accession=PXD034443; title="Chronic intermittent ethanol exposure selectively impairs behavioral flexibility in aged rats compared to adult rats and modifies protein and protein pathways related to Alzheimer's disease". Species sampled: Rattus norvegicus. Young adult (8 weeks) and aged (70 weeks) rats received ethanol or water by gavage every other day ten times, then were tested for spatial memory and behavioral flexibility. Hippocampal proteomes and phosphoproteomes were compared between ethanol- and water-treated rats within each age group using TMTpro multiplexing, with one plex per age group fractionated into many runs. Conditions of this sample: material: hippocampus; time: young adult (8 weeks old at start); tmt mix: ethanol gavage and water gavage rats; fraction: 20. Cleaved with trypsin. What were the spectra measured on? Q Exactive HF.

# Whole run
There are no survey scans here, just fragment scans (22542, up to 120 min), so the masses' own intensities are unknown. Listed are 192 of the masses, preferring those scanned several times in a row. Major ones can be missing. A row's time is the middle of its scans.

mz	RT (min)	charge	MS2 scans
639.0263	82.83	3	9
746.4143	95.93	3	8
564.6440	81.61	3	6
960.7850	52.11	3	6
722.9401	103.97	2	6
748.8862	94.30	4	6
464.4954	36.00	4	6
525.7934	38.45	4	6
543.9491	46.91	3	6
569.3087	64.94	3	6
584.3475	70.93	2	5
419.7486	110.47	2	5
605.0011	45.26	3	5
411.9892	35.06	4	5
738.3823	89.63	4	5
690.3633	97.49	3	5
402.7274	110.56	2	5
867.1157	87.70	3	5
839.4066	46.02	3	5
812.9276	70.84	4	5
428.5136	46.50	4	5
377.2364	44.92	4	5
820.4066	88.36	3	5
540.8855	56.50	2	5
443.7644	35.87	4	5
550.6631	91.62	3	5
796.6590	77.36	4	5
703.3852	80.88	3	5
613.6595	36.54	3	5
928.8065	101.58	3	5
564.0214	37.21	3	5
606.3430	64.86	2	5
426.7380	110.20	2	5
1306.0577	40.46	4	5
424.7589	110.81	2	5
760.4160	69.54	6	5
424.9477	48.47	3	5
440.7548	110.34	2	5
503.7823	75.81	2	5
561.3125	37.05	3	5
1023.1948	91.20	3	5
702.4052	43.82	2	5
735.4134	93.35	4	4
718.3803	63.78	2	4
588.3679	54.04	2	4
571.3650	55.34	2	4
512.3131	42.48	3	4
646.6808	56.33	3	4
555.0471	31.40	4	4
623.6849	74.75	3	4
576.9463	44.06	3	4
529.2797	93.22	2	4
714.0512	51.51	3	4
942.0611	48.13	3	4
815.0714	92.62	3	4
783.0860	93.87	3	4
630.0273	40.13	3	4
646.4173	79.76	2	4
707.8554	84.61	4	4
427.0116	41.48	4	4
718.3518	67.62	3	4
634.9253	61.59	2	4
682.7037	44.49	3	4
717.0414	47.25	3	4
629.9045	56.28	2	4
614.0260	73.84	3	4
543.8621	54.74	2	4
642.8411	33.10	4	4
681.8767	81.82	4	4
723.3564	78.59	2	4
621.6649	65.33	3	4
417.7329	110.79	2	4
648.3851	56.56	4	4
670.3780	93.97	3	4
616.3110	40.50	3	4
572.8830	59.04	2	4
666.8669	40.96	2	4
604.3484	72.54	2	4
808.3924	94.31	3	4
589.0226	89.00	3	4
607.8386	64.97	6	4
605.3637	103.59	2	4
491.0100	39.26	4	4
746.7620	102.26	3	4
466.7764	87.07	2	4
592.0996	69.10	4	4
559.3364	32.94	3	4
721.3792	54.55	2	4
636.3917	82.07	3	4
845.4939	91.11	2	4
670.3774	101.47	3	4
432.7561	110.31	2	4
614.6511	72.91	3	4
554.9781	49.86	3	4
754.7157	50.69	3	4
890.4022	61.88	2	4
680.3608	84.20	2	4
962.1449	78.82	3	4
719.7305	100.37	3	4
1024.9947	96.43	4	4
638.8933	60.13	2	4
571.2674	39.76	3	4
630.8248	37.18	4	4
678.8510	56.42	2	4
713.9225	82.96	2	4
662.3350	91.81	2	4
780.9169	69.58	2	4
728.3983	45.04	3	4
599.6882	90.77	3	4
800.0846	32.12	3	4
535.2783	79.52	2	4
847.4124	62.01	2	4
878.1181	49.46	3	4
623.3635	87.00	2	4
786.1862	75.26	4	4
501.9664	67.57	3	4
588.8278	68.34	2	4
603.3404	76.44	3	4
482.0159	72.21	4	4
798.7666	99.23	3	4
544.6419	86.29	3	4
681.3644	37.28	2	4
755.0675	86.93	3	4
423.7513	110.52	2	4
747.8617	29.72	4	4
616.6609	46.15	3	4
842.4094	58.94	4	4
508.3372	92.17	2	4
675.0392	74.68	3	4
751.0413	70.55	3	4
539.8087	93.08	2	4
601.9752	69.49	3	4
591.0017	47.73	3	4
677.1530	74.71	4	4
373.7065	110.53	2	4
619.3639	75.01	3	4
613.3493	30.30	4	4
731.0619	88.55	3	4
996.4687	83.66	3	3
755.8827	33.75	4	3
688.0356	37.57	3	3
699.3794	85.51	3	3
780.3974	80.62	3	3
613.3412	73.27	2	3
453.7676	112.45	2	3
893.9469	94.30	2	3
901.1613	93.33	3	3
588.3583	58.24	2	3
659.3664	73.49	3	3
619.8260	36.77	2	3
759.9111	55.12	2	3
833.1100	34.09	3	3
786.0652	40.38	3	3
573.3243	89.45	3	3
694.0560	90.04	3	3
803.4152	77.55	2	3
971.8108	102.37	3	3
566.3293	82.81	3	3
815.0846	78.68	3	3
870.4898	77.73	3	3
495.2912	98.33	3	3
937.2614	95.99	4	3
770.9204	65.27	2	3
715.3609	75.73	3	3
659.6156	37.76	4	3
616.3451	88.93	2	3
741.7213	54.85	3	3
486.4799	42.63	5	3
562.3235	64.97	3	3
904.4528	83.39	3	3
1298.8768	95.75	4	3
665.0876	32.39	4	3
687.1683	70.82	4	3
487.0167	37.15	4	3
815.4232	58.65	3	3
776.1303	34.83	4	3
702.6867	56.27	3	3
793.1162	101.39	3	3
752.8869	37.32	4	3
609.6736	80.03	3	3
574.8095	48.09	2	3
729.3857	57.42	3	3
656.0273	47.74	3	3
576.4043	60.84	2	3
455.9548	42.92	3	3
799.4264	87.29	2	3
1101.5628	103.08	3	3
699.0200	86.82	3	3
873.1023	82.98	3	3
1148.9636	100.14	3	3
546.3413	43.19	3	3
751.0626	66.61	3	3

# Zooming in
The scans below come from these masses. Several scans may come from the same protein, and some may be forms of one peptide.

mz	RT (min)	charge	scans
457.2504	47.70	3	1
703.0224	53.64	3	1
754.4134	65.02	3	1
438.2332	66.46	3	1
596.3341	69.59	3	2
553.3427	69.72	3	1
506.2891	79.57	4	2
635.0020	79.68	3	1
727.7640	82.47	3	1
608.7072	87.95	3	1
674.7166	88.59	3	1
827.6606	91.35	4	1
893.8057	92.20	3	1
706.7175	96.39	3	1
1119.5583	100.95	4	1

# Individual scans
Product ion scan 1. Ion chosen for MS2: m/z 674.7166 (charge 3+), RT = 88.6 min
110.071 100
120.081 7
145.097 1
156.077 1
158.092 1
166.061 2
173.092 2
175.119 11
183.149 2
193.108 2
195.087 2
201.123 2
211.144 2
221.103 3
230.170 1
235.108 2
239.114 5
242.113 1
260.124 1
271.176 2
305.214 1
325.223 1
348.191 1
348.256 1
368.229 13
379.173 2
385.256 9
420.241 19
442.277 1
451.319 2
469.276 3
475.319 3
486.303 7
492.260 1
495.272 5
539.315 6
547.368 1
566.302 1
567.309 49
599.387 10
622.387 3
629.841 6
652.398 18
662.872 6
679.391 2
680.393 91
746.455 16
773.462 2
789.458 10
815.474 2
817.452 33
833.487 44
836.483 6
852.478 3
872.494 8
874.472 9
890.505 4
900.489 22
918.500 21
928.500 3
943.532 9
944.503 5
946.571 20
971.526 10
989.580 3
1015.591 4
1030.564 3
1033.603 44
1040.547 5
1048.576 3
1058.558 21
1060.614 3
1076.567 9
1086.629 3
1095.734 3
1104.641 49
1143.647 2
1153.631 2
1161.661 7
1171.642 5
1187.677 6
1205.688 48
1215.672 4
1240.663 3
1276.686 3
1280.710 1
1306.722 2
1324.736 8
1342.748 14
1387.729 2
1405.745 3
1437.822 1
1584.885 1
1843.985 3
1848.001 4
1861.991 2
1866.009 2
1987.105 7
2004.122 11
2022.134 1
Likeliest peptide: [+304.2071]-DFIHTASLSFLTPLR
Est. probability: 99%
Identified fragments: 110.071 imm. H, 120.081 imm. F, 145.097 internal TA-CO, 158.092 y1-NH3, 173.092 internal TA, 175.119 y1, 183.149 internal PL-CO, 201.123 internal SL, 211.144 internal PL, 221.103 internal HT-H2O, 235.108 internal SF, 239.114 internal HT, 242.113 internal TAS-H2O, 260.124 internal TAS, 271.176 y2-NH3, 305.214 intact tag, 348.191 internal LSF, 368.229 y3-NH3, 385.256 y3, 420.241 b1, 469.276 y4-NH3, 486.303 y4, 495.272 b6++, 539.315 a2, 567.309 b2, 599.387 y5, 629.841 b9-H2O++, 652.398 a3, 662.872 y12-H2O++, 680.393 b3, 746.455 y6, 789.458 a4, 815.474 y7-H2O, 817.452 b4, 833.487 y7, 890.505 a5, 900.489 b5-H2O, 918.500 b5, 946.571 y8, 971.526 b6-H2O, 1015.591 y9-H2O, 1033.603 y9, 1048.576 a7, 1058.558 b7-H2O, 1076.567 b7, 1086.629 y10-H2O, 1104.641 y10, 1171.642 b8-H2O, 1187.677 y11-H2O, 1205.688 y11, 1276.686 b9, 1324.736 y12-H2O, 1342.748 y12, 1405.745 b10-H2O, 1437.822 y13-H2O, 1584.885 y14-H2O, 2022.134 precursor

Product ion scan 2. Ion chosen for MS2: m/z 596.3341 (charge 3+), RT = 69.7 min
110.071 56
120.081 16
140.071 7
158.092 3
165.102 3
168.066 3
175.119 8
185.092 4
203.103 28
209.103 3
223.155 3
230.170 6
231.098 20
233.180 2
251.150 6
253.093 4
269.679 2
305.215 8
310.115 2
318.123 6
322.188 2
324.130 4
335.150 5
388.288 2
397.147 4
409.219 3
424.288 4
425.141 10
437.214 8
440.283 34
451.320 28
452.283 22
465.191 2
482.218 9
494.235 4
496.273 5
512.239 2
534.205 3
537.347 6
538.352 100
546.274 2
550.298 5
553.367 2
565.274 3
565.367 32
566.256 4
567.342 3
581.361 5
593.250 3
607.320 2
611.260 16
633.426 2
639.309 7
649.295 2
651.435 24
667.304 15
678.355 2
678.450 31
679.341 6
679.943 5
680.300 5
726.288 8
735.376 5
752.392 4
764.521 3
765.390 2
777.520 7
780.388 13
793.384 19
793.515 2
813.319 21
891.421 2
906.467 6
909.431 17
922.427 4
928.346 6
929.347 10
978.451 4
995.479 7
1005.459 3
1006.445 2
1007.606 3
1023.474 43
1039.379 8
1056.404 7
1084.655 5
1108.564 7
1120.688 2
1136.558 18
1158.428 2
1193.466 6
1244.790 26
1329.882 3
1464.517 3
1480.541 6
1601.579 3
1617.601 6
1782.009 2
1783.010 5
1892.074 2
Likeliest peptide: TELDAHLENLLSK[+304.2071]
Est. probability: 99%
Identified fragments: 110.071 imm. H, 203.103 a2, 209.103 internal AH, 223.155 internal HL-CO, 231.098 b2, 251.150 internal HL, 269.679 y2++, 305.215 intact tag, 322.188 internal AHL, 324.130 internal DAH, 437.214 internal LDAH, 451.320 y1, 494.235 internal HLEN, 512.239 b9++, 538.352 y2, 633.426 y3-H2O, 639.309 a6, 649.295 b6-H2O, 651.435 y3, 667.304 b6, 752.392 a7, 764.521 y4, 780.388 b7, 891.421 b8-H2O, 909.431 b8, 995.479 a9, 1005.459 b9-H2O, 1006.445 b9-NH3, 1007.606 y6, 1023.474 b9, 1108.564 a10, 1120.688 y7, 1136.558 b10

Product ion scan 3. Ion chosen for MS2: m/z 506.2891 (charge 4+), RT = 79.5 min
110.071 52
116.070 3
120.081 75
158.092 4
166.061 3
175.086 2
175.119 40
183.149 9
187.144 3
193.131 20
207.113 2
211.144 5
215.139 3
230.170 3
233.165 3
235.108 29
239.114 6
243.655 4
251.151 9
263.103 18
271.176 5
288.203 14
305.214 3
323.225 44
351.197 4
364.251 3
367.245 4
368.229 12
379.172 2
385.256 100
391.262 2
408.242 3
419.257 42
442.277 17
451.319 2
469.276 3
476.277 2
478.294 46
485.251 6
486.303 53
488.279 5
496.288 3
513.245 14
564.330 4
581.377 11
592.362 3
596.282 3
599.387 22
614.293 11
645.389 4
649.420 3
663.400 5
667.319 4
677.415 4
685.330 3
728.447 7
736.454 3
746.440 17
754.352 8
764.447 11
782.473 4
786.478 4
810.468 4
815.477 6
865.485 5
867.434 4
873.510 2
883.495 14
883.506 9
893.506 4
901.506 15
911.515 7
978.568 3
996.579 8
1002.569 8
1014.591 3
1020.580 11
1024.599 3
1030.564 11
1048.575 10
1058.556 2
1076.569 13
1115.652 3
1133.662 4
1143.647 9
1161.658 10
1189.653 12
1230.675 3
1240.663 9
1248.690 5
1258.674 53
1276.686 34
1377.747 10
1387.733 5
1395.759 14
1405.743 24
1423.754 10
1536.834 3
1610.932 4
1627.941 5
The same neutral mass as scan 1, in a different charge state, but 9 min earlier. Shared peaks include scan 1's b7, b9, y1, y3, y4 and y5.
Likeliest peptide: [+304.2071]-DFIHTASLSFLTPLR
Est. probability: 99%
Identified fragments: 110.071 imm. H, 120.081 imm. F, 158.092 y1-NH3, 175.119 y1, 183.149 internal PL-CO, 187.144 internal LT-CO, 193.131 y3++, 207.113 internal SF-CO, 211.144 internal PL, 215.139 internal LT, 235.108 internal SF, 239.114 internal HT, 243.655 y4++, 251.151 internal IH, 271.176 y2-NH3, 288.203 y2, 305.214 intact tag, 367.245 y3-H2O, 368.229 y3-NH3, 385.256 y3, 408.242 y7-H2O++, 469.276 y4-NH3, 486.303 y4, 581.377 y5-H2O, 599.387 y5, 728.447 y6-H2O, 815.477 y7-H2O, 1048.575 a7, 1058.556 b7-H2O, 1076.569 b7, 1161.658 a8, 1189.653 b8, 1248.690 a9, 1258.674 b9-H2O, 1276.686 b9, 1395.759 a10, 1405.743 b10-H2O, 1423.754 b10, 1536.834 b11

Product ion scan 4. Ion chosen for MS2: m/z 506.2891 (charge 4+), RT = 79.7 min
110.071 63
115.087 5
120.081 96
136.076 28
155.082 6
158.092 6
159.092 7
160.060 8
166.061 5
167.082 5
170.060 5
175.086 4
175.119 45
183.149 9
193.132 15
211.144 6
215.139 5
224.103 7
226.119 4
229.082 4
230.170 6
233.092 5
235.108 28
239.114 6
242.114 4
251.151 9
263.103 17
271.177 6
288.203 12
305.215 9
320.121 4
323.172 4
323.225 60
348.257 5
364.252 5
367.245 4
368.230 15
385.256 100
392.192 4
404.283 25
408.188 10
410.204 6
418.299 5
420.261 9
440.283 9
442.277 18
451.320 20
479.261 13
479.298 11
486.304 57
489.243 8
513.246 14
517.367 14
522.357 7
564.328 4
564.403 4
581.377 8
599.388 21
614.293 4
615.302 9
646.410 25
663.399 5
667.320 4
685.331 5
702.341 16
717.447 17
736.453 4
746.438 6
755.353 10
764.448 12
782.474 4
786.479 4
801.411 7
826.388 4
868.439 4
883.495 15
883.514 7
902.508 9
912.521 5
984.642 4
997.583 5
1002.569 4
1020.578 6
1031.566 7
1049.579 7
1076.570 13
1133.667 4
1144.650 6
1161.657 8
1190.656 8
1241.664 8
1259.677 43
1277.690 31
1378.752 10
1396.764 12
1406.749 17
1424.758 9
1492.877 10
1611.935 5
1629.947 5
Same precursor as scan 3 and at about the same time. Shared peaks include that scan's b7, y1, y2, y3, y3++, y4 and y5.
Likeliest peptide: [+304.2071]-DFIHTASLSFLTPLR
Est. probability: 90%
Identified fragments: 110.071 imm. H, 120.081 imm. F, 158.092 y1-NH3, 175.119 y1, 193.132 y3++, 271.177 y2-NH3, 288.203 y2, 305.215 intact tag, 367.245 y3-H2O, 368.230 y3-NH3, 385.256 y3, 486.304 y4, 581.377 y5-H2O, 599.388 y5, 1076.570 b7

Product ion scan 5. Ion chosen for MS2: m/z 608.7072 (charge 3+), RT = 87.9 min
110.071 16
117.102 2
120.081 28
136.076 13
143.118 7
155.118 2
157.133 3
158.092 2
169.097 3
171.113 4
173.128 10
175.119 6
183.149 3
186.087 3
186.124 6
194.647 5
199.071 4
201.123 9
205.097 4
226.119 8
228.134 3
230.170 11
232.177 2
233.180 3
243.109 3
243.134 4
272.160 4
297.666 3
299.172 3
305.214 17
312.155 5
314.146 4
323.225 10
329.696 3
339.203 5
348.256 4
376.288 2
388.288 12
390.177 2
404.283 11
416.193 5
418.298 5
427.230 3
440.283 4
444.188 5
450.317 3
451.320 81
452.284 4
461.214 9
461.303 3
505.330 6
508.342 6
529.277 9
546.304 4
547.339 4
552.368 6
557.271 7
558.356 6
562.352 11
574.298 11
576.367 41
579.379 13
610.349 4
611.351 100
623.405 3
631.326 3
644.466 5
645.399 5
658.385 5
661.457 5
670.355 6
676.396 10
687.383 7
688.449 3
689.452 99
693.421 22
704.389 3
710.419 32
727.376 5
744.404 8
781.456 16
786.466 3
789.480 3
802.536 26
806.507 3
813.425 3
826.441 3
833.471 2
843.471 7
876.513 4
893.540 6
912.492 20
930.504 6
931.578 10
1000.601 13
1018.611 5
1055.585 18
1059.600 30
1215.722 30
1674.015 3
Likeliest peptide: [+304.2071]-VTALIESLNQK[+304.2071]
Est. probability: 99%
Identified fragments: 305.214 intact tag, 376.288 a1, 404.283 b1, 451.320 y1, 505.330 b2, 558.356 b3-H2O, 562.352 y2-NH3, 576.367 b3, 579.379 y2, 661.457 a4, 676.396 y3-NH3, 689.452 b4, 693.421 y3, 789.480 y4-NH3, 802.536 b5, 806.507 y4, 876.513 y5-NH3, 893.540 y5, 931.578 b6, 1000.601 b7-H2O, 1018.611 b7

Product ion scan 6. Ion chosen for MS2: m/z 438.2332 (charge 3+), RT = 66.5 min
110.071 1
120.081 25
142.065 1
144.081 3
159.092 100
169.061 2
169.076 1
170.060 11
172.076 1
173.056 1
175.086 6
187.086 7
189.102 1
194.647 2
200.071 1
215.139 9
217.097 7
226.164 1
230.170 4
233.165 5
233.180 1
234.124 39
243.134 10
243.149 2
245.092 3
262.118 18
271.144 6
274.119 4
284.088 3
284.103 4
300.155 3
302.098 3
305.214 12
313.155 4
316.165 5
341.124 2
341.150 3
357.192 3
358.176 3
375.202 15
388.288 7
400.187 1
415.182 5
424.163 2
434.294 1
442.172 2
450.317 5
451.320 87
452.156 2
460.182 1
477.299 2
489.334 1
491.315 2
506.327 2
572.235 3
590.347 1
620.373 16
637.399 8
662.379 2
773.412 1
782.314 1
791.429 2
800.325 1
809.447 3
Likeliest peptide: NFLEGDWK[+304.2071]
Est. probability: 95%
Identified fragments: 120.081 imm. F, 159.092 imm. W, 173.056 internal GD, 215.139 internal LE-CO, 226.164 y1++, 234.124 a2, 243.134 internal LE, 245.092 b2-NH3, 262.118 b2, 284.088 internal EGD-H2O, 300.155 internal LEG, 302.098 internal EGD, 305.214 intact tag, 357.192 b3-H2O, 358.176 b3-NH3, 375.202 b3, 415.182 internal LEGD, 434.294 y1-NH3, 451.320 y1, 620.373 y2-NH3, 637.399 y2, 809.447 y4

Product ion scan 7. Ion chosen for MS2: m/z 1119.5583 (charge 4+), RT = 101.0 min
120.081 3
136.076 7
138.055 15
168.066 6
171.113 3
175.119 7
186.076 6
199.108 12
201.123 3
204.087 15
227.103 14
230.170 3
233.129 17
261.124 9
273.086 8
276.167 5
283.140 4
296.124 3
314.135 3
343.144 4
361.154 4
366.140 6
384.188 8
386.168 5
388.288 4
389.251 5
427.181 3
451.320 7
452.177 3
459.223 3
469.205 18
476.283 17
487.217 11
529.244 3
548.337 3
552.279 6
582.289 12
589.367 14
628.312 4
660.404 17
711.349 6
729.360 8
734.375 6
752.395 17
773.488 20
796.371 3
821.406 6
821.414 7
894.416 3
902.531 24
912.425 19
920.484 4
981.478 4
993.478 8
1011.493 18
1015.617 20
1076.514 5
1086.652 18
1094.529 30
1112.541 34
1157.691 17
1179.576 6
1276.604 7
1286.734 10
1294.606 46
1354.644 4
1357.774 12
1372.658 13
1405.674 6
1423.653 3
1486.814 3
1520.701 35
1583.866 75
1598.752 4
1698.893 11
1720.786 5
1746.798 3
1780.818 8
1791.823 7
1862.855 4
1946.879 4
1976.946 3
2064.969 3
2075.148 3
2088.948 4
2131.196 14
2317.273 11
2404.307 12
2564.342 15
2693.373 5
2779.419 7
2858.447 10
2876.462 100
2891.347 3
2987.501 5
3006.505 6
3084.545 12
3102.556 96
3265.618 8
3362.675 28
Likeliest peptide: TPNAPASLC[+57.0215]VTPYPEPSEC[+57.0215]SWK[+304.2071]DPEAEAALELALSITR
Est. probability: 99%
Identified fragments: 136.076 imm. Y, 171.113 a2, 175.119 y1, 199.108 b2, 201.123 internal SL, 227.103 internal PE, 233.129 internal PY-CO, 261.124 internal PY, 276.167 y2, 283.140 internal PNA, 296.124 b3-NH3, 314.135 internal EPS, 343.144 internal SLC[+57.0215]-H2O, 361.154 internal SLC[+57.0215], 384.188 b4, 389.251 y3, 427.181 internal PEAE, 459.223 internal TPYP, 476.283 y4, 487.217 internal PYPE, 529.244 internal PASLC[+57.0215], 548.337 internal K[+304.2071]D, 552.279 b6, 589.367 y5, 628.312 internal PASLC[+57.0215]V, 660.404 y6, 752.395 b8, 773.488 y7, 894.416 b9-H2O, 902.531 y8, 912.425 b9, 993.478 b10-H2O, 1011.493 b10, 1015.617 y9, 1086.652 y10, 1094.529 b11-H2O, 1112.541 b11, 1157.691 y11, 1286.734 y12, 1354.644 b13-H2O, 1357.774 y13, 1372.658 b13, 1486.814 y14, 1583.866 y15, 1598.752 b15, 1698.893 y16, 2131.196 y17, 2317.273 y18, 2404.307 y19, 2564.342 y20, 2693.373 y21, 3006.505 y24

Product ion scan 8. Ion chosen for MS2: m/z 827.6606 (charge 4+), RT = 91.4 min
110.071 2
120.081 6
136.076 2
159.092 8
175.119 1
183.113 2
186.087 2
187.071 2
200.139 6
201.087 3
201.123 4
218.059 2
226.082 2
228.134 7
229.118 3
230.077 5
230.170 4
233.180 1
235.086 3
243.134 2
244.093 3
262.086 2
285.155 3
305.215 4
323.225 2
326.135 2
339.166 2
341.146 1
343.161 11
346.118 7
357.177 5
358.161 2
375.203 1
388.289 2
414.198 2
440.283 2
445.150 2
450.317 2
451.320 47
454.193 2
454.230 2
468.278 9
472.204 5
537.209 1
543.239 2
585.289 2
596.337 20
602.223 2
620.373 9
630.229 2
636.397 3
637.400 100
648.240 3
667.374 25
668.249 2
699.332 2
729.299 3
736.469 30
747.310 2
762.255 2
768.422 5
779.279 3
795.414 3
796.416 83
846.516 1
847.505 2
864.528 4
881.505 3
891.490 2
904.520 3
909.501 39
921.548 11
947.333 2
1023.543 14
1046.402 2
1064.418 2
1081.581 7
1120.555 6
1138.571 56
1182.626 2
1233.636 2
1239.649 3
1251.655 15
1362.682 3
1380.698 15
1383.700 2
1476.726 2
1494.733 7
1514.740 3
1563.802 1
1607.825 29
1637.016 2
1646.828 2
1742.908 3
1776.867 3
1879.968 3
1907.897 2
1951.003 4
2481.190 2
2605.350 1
Likeliest peptide: [+304.2071]-YQAEINDLENLGEMGSGTC[+57.0215]GQVWK[+304.2071]
Est. probability: 99%
Identified fragments: 136.076 imm. Y, 159.092 imm. W, 186.087 internal GQ, 187.071 internal GE, 200.139 internal IN-CO, 201.087 internal AE, 201.123 internal DL-CO, 218.059 internal C[+57.0215]G, 226.082 internal EN-H2O, 228.134 internal IN, 229.118 internal DL, 230.077 internal ND, 243.134 internal EI, 244.093 internal EN, 262.086 internal TC[+57.0215], 285.155 internal NLG, 305.215 intact tag, 339.166 internal EIN-H2O, 343.161 internal IND, 346.118 internal C[+57.0215]GQ, 357.177 internal EIN, 358.161 internal DLE, 414.198 internal ENLG, 440.283 a1, 451.320 y1, 468.278 b1, 472.204 internal EIND, 596.337 b2, 620.373 y2-NH3, 637.400 y2, 667.374 b3, 736.469 y3, 768.422 a4, 796.416 b4, 846.516 y4-H2O, 847.505 y4-NH3, 864.528 y4, 881.505 a5, 891.490 b5-H2O, 904.520 y5-NH3, 909.501 b5, 921.548 y5, 1023.543 b6, 1081.581 y6, 1120.555 b7-H2O, 1138.571 b7, 1182.626 y7, 1233.636 b8-H2O, 1239.649 y8, 1251.655 b8, 1362.682 b9-H2O, 1380.698 b9, 1383.700 y10, 1476.726 b10-H2O, 1494.733 b10, 1514.740 y11, 1607.825 b11, 1646.828 b12-H2O, 1776.867 b13-NH3, 1907.897 b14-NH3

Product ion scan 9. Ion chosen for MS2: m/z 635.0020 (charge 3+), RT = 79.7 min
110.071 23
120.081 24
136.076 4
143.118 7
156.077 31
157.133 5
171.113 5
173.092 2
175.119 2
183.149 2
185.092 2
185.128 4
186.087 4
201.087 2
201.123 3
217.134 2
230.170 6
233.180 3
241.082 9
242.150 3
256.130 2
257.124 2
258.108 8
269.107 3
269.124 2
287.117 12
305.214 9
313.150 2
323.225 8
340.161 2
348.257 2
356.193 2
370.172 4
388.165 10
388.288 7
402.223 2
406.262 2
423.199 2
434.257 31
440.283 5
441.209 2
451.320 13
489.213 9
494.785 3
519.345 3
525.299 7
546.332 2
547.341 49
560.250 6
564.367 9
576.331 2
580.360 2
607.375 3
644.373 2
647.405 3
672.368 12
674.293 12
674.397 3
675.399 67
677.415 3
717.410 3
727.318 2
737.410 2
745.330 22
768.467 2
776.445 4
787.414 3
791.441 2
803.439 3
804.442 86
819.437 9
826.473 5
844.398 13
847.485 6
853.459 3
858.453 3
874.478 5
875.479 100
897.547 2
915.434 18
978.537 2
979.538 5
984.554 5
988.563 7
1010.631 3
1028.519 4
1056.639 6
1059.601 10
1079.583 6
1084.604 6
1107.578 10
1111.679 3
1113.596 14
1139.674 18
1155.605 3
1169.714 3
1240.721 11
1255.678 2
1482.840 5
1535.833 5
Likeliest peptide: [+304.2071]-EIQEAIAVANATTMH
Est. probability: 99%
Identified fragments: 110.071 imm. H, 143.118 internal AV-CO, 156.077 y1, 157.133 internal AI-CO, 171.113 internal AV, 173.092 internal AT, 185.128 internal AI, 186.087 internal AN, 201.087 internal EA, 242.150 internal IQ, 257.124 internal ANA, 258.108 internal QE, 269.107 y2-H2O, 287.117 y2, 305.214 intact tag, 356.193 internal AVAN, 388.165 y3, 406.262 a1, 434.257 b1, 489.213 y4, 519.345 a2, 547.341 b2, 560.250 y5, 647.405 a3, 674.293 y6, 675.399 b3, 727.318 y7-H2O, 745.330 y7, 776.445 a4, 787.414 b4-NH3, 804.442 b4, 844.398 y8, 847.485 a5, 858.453 b5-NH3, 875.479 b5, 915.434 y9, 988.563 b6, 1028.519 y10, 1059.601 b7

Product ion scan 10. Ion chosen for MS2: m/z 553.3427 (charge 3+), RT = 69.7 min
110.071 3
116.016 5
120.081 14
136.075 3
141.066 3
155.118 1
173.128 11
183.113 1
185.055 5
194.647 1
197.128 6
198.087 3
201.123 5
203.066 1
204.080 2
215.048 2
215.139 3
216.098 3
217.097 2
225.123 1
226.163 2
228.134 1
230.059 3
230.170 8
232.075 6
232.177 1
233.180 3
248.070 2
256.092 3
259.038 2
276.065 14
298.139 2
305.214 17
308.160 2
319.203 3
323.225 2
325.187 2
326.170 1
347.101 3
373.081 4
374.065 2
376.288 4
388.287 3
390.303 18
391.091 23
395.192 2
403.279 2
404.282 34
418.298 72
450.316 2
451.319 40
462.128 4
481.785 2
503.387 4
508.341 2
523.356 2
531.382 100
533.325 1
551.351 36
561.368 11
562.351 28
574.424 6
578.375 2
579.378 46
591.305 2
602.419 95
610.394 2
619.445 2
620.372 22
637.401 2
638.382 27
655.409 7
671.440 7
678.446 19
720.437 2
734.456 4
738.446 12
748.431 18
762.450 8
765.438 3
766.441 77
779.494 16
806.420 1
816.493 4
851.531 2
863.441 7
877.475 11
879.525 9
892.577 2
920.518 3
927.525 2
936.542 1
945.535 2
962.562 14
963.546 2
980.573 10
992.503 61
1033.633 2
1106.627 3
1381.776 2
Likeliest peptide: [+304.2071]-VFSQITVQK[+304.2071]
Est. probability: 99%
Identified fragments: 120.081 imm. F, 226.163 y1++, 305.214 intact tag, 376.288 a1, 404.282 b1, 451.319 y1, 523.356 a2, 551.351 b2, 561.368 y2-H2O, 562.351 y2-NH3, 579.378 y2, 610.394 a3, 620.372 b3-H2O, 638.382 b3, 678.446 y3, 738.446 a4, 748.431 b4-H2O, 766.441 b4, 779.494 y4, 851.531 a5, 879.525 b5, 892.577 y5, 962.562 b6-H2O, 963.546 b6-NH3, 980.573 b6

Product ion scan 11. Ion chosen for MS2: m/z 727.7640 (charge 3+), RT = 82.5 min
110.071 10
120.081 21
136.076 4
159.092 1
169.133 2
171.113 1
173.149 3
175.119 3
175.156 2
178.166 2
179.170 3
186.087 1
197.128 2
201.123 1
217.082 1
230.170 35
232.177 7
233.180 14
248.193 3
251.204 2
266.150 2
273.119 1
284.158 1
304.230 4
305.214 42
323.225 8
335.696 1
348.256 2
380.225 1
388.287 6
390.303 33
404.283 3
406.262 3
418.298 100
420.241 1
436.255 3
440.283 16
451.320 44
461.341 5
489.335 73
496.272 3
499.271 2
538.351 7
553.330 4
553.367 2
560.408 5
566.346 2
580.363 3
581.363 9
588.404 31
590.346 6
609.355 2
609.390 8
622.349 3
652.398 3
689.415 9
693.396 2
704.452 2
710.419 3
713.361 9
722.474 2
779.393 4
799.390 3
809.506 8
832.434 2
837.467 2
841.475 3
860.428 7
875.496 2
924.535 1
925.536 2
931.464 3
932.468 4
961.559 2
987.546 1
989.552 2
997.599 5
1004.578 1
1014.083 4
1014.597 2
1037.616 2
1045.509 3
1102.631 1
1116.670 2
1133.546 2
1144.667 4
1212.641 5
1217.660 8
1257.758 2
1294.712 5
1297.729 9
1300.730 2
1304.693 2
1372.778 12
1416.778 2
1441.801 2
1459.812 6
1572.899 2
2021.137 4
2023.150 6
Likeliest peptide: [+304.2071]-MK[+304.2071]EFLDSLASK[+304.2071]
Est. probability: 99%
Identified fragments: 120.081 imm. F, 305.214 intact tag, 436.255 b1, 451.320 y1, 538.351 y2, 609.390 y3, 722.474 y4, 809.506 y5, 924.535 y6, 997.599 b3, 1037.616 y7, 1116.670 a4, 1144.667 b4, 1257.758 b5, 1372.778 b6, 1441.801 b7-H2O, 1459.812 b7, 1572.899 b8

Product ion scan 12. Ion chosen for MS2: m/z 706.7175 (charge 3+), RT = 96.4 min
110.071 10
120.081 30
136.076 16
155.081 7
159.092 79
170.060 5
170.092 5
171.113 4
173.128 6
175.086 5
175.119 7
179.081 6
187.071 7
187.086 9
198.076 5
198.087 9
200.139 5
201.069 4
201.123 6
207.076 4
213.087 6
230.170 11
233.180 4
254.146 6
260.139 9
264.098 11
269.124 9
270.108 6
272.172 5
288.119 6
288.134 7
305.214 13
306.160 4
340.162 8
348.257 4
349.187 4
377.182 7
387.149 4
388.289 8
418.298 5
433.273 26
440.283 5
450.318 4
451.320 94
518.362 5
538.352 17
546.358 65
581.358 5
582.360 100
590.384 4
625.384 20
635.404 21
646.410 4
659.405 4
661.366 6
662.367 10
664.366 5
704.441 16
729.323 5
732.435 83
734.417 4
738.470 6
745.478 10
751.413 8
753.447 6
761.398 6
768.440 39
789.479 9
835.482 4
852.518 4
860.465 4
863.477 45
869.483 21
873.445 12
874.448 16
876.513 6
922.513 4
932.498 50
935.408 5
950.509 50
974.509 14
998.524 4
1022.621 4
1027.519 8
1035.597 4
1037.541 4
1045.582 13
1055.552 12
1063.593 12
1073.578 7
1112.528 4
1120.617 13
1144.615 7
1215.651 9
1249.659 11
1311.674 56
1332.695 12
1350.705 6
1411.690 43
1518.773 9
Likeliest peptide: [+304.2071]-QLWMSLGETWMK[+304.2071]
Est. probability: 99%
Identified fragments: 159.092 imm. W, 171.113 internal LG, 173.128 internal SL-CO, 187.071 internal GE, 201.123 internal SL, 260.139 internal TW-CO, 270.108 internal GET-H2O, 288.119 internal GET, 288.134 internal TW, 305.214 intact tag, 433.273 b1, 451.320 y1, 518.362 a2, 546.358 b2, 582.360 y2, 704.441 a3, 732.435 b3, 751.413 y3-NH3, 768.440 y3, 835.482 a4, 863.477 b4, 869.483 y4, 922.513 a5, 932.498 b5-H2O, 950.509 b5, 998.524 y5, 1035.597 a6, 1037.541 y6-H2O, 1045.582 b6-H2O, 1055.552 y6, 1063.593 b6, 1120.617 b7, 1249.659 b8, 1332.695 b9-H2O, 1350.705 b9, 1518.773 b10-H2O

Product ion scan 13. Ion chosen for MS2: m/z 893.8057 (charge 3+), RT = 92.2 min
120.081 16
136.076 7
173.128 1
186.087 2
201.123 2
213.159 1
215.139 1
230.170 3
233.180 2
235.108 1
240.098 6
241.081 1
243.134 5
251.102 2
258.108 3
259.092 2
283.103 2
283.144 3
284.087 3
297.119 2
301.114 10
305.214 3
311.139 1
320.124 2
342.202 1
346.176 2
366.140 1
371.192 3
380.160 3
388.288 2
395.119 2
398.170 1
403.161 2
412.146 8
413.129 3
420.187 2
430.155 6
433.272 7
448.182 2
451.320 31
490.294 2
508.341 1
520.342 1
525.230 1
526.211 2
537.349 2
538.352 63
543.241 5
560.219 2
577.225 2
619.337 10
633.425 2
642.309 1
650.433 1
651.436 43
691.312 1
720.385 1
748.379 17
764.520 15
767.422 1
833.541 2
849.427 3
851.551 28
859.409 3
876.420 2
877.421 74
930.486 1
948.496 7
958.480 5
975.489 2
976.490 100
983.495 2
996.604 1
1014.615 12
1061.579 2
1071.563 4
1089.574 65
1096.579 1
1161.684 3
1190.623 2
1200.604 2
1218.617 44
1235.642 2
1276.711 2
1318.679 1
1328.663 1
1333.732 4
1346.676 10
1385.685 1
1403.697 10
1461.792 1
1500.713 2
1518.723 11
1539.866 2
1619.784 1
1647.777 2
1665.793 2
Likeliest peptide: [+304.2071]-QGEEEVLEQGDFYSLLSK[+304.2071]
Est. probability: 99%
Identified fragments: 120.081 imm. F, 136.076 imm. Y, 173.128 internal SL-CO, 186.087 internal QG, 201.123 internal SL, 213.159 internal VL, 215.139 internal LE-CO, 240.098 internal EQ-H2O, 241.081 internal EE-H2O, 243.134 internal LE, 251.102 internal YS, 258.108 internal EQ, 259.092 internal EE, 283.144 internal FY-CO, 301.114 internal QGD, 305.214 intact tag, 311.139 internal FY, 320.124 internal GDF, 342.202 internal EVL, 371.192 internal LEQ, 380.160 internal FYS-H2O, 398.170 internal FYS, 430.155 internal EQGD, 433.272 b1, 448.182 internal QGDF, 451.320 y1, 490.294 b2, 520.342 y2-H2O, 538.352 y2, 619.337 b3, 633.425 y3-H2O, 651.436 y3, 720.385 a4, 748.379 b4, 764.520 y4, 833.541 y5-H2O, 849.427 a5, 851.551 y5, 859.409 b5-H2O, 877.421 b5, 948.496 a6, 958.480 b6-H2O, 976.490 b6, 996.604 y6-H2O, 1014.615 y6, 1061.579 a7, 1071.563 b7-H2O, 1089.574 b7, 1161.684 y7, 1190.623 a8, 1200.604 b8-H2O, 1218.617 b8, 1276.711 y8, 1318.679 a9, 1328.663 b9-H2O, 1333.732 y9, 1346.676 b9, 1385.685 b10-H2O, 1403.697 b10, 1461.792 y10, 1500.713 b11-H2O, 1518.723 b11, 1647.777 b12-H2O, 1665.793 b12

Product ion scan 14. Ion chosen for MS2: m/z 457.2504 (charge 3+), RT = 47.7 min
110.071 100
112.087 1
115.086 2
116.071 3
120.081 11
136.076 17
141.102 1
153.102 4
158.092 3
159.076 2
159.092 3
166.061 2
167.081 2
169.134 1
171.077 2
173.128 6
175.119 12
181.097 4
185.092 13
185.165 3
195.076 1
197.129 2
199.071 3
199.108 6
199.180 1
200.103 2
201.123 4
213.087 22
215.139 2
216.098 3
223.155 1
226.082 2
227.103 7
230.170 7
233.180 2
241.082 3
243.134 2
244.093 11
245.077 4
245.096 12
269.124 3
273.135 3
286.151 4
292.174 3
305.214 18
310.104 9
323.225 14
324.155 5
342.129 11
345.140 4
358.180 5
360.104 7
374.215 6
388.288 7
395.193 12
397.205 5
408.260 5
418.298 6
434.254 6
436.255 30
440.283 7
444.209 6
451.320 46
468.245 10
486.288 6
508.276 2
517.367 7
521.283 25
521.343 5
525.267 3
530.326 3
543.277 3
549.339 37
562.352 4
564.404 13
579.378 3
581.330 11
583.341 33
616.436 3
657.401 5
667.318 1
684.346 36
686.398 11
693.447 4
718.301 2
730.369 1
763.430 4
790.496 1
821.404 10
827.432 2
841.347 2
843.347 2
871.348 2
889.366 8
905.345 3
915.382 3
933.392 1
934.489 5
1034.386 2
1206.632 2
Likeliest peptide: [+304.2071]-MLHYFAQR
Est. probability: 99%
Identified fragments: 110.071 imm. H, 112.087 imm. R-NH3, 120.081 imm. F, 136.076 imm. Y, 158.092 y1-NH3, 175.119 y1, 200.103 internal AQ, 286.151 y2-NH3, 305.214 intact tag, 374.215 y3, 408.260 a1, 436.255 b1, 521.283 y4, 521.343 a2, 549.339 b2, 667.318 y5-NH3, 684.346 y5, 686.398 b3, 821.404 y6, 934.489 y7

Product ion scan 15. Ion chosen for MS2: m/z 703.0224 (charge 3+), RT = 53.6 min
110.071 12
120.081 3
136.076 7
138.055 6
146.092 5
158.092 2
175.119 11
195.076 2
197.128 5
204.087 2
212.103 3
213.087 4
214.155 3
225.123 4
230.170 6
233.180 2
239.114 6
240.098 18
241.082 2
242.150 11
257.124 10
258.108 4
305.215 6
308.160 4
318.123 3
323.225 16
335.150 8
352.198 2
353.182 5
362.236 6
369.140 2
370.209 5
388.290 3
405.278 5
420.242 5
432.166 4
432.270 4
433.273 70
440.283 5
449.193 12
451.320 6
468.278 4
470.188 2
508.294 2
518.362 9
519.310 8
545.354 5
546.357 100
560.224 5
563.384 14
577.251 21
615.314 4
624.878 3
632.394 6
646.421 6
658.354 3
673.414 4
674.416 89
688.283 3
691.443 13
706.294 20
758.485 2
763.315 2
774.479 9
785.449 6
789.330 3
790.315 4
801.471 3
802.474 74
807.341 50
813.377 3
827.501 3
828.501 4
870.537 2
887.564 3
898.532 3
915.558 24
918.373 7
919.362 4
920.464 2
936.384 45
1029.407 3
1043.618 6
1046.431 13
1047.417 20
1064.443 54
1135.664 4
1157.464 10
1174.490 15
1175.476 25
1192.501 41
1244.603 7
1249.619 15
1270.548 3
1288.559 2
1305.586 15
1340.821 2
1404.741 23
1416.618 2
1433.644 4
Likeliest peptide: [+304.2071]-GALQQLQQETEQNC[+57.0215]R
Est. probability: 99%
Identified fragments: 158.092 y1-NH3, 175.119 y1, 214.155 internal LQ-CO, 240.098 internal QE-H2O, 242.150 internal LQ, 257.124 internal QQ, 258.108 internal QE, 305.215 intact tag, 318.123 y2-NH3, 335.150 y2, 362.236 b1, 370.209 internal LQQ, 405.278 a2, 432.166 y3-NH3, 433.273 b2, 449.193 y3, 518.362 a3, 546.357 b3, 560.224 y4-NH3, 577.251 y4, 646.421 a4, 674.416 b4, 688.283 y5-H2O, 706.294 y5, 774.479 a5, 785.449 b5-NH3, 789.330 y6-H2O, 790.315 y6-NH3, 802.474 b5, 807.341 y6, 887.564 a6, 898.532 b6-NH3, 915.558 b6, 918.373 y7-H2O, 919.362 y7-NH3, 936.384 y7, 1043.618 b7, 1046.431 y8-H2O, 1047.417 y8-NH3, 1064.443 y8, 1174.490 y9-H2O, 1175.476 y9-NH3, 1192.501 y9, 1288.559 y10-NH3, 1305.586 y10, 1416.618 y11-NH3, 1433.644 y11

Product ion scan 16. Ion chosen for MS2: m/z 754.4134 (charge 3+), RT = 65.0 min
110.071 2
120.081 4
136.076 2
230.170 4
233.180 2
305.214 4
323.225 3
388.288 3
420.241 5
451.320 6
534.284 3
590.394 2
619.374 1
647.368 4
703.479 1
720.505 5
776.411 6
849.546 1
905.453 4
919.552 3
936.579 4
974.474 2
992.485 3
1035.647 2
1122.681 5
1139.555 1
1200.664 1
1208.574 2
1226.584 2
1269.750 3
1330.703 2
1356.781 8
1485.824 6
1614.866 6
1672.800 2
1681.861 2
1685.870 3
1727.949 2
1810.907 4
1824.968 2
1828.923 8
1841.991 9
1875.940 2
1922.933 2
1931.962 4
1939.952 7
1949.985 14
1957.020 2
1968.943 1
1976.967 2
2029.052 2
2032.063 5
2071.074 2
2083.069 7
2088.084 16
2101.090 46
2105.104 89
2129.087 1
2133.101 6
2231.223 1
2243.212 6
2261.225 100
Likeliest peptide: [+304.2071]-DNLEESFSVSELRK[+304.2071]
Est. probability: 99%
Identified fragments: 120.081 imm. F, 305.214 intact tag, 420.241 b1, 451.320 y1, 534.284 b2, 590.394 y2-NH3, 619.374 a3, 647.368 b3, 703.479 y3-NH3, 720.505 y3, 776.411 b4, 849.546 y4, 905.453 b5, 919.552 y5-NH3, 936.579 y5, 974.474 b6-H2O, 992.485 b6, 1035.647 y6, 1122.681 y7, 1139.555 b7, 1208.574 b8-H2O, 1226.584 b8, 1269.750 y8, 1356.781 y9, 1485.824 y10, 1614.866 y11, 1727.949 y12, 1810.907 b13, 1824.968 y13-NH3, 1841.991 y13, 2261.225 precursor

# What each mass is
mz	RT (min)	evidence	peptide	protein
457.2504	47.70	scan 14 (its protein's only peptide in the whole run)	[+304.2071]-MLHYFAQR	Manba (rests on one peptide)
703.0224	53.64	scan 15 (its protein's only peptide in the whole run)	[+304.2071]-GALQQLQQETEQNC[+57.0215]R	Kifc2 (rests on one peptide)
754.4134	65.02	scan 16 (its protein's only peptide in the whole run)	[+304.2071]-DNLEESFSVSELRK[+304.2071]	Lactb2 (rests on one peptide)
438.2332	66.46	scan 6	NFLEGDWK[+304.2071]	Sh3glb2
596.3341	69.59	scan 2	TELDAHLENLLSK[+304.2071]	Sh3glb1
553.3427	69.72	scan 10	[+304.2071]-VFSQITVQK[+304.2071]	Eps8
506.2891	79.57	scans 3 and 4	[+304.2071]-DFIHTASLSFLTPLR	Sh3glb2
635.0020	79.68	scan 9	[+304.2071]-EIQEAIAVANATTMH	Qrich1
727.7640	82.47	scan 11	[+304.2071]-MK[+304.2071]EFLDSLASK[+304.2071]	Qrich1
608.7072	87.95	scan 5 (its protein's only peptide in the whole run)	[+304.2071]-VTALIESLNQK[+304.2071]	Dnajb12 (rests on one peptide)
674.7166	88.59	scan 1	[+304.2071]-DFIHTASLSFLTPLR	Sh3glb2
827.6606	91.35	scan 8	[+304.2071]-YQAEINDLENLGEMGSGTC[+57.0215]GQVWK[+304.2071]	Map2k7
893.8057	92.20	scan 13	[+304.2071]-QGEEEVLEQGDFYSLLSK[+304.2071]	Pam
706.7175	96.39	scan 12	[+304.2071]-QLWMSLGETWMK[+304.2071]	Eps8
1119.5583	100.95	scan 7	TPNAPASLC[+57.0215]VTPYPEPSEC[+57.0215]SWK[+304.2071]DPEAEAALELALSITR	Vars1

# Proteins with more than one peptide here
- Scans 1, 3, 4 and 6: 2 peptides of Endophilin-B2 (Sh3glb2, Q5PPJ9). These scans cover residues 131-153 of its 404 residues.
- Scans 9 and 11: 2 peptides of Glutamine-rich 1 (Qrich1, A0A8I6AW46). These scans cover residues 27-37 and 763-777 of its 777 residues.
- Scans 10 and 12: 2 peptides of Epidermal growth factor receptor kinase substrate 8 (Eps8, F1M3L7). These scans cover residues 404-415 and 773-781 of its 822 residues.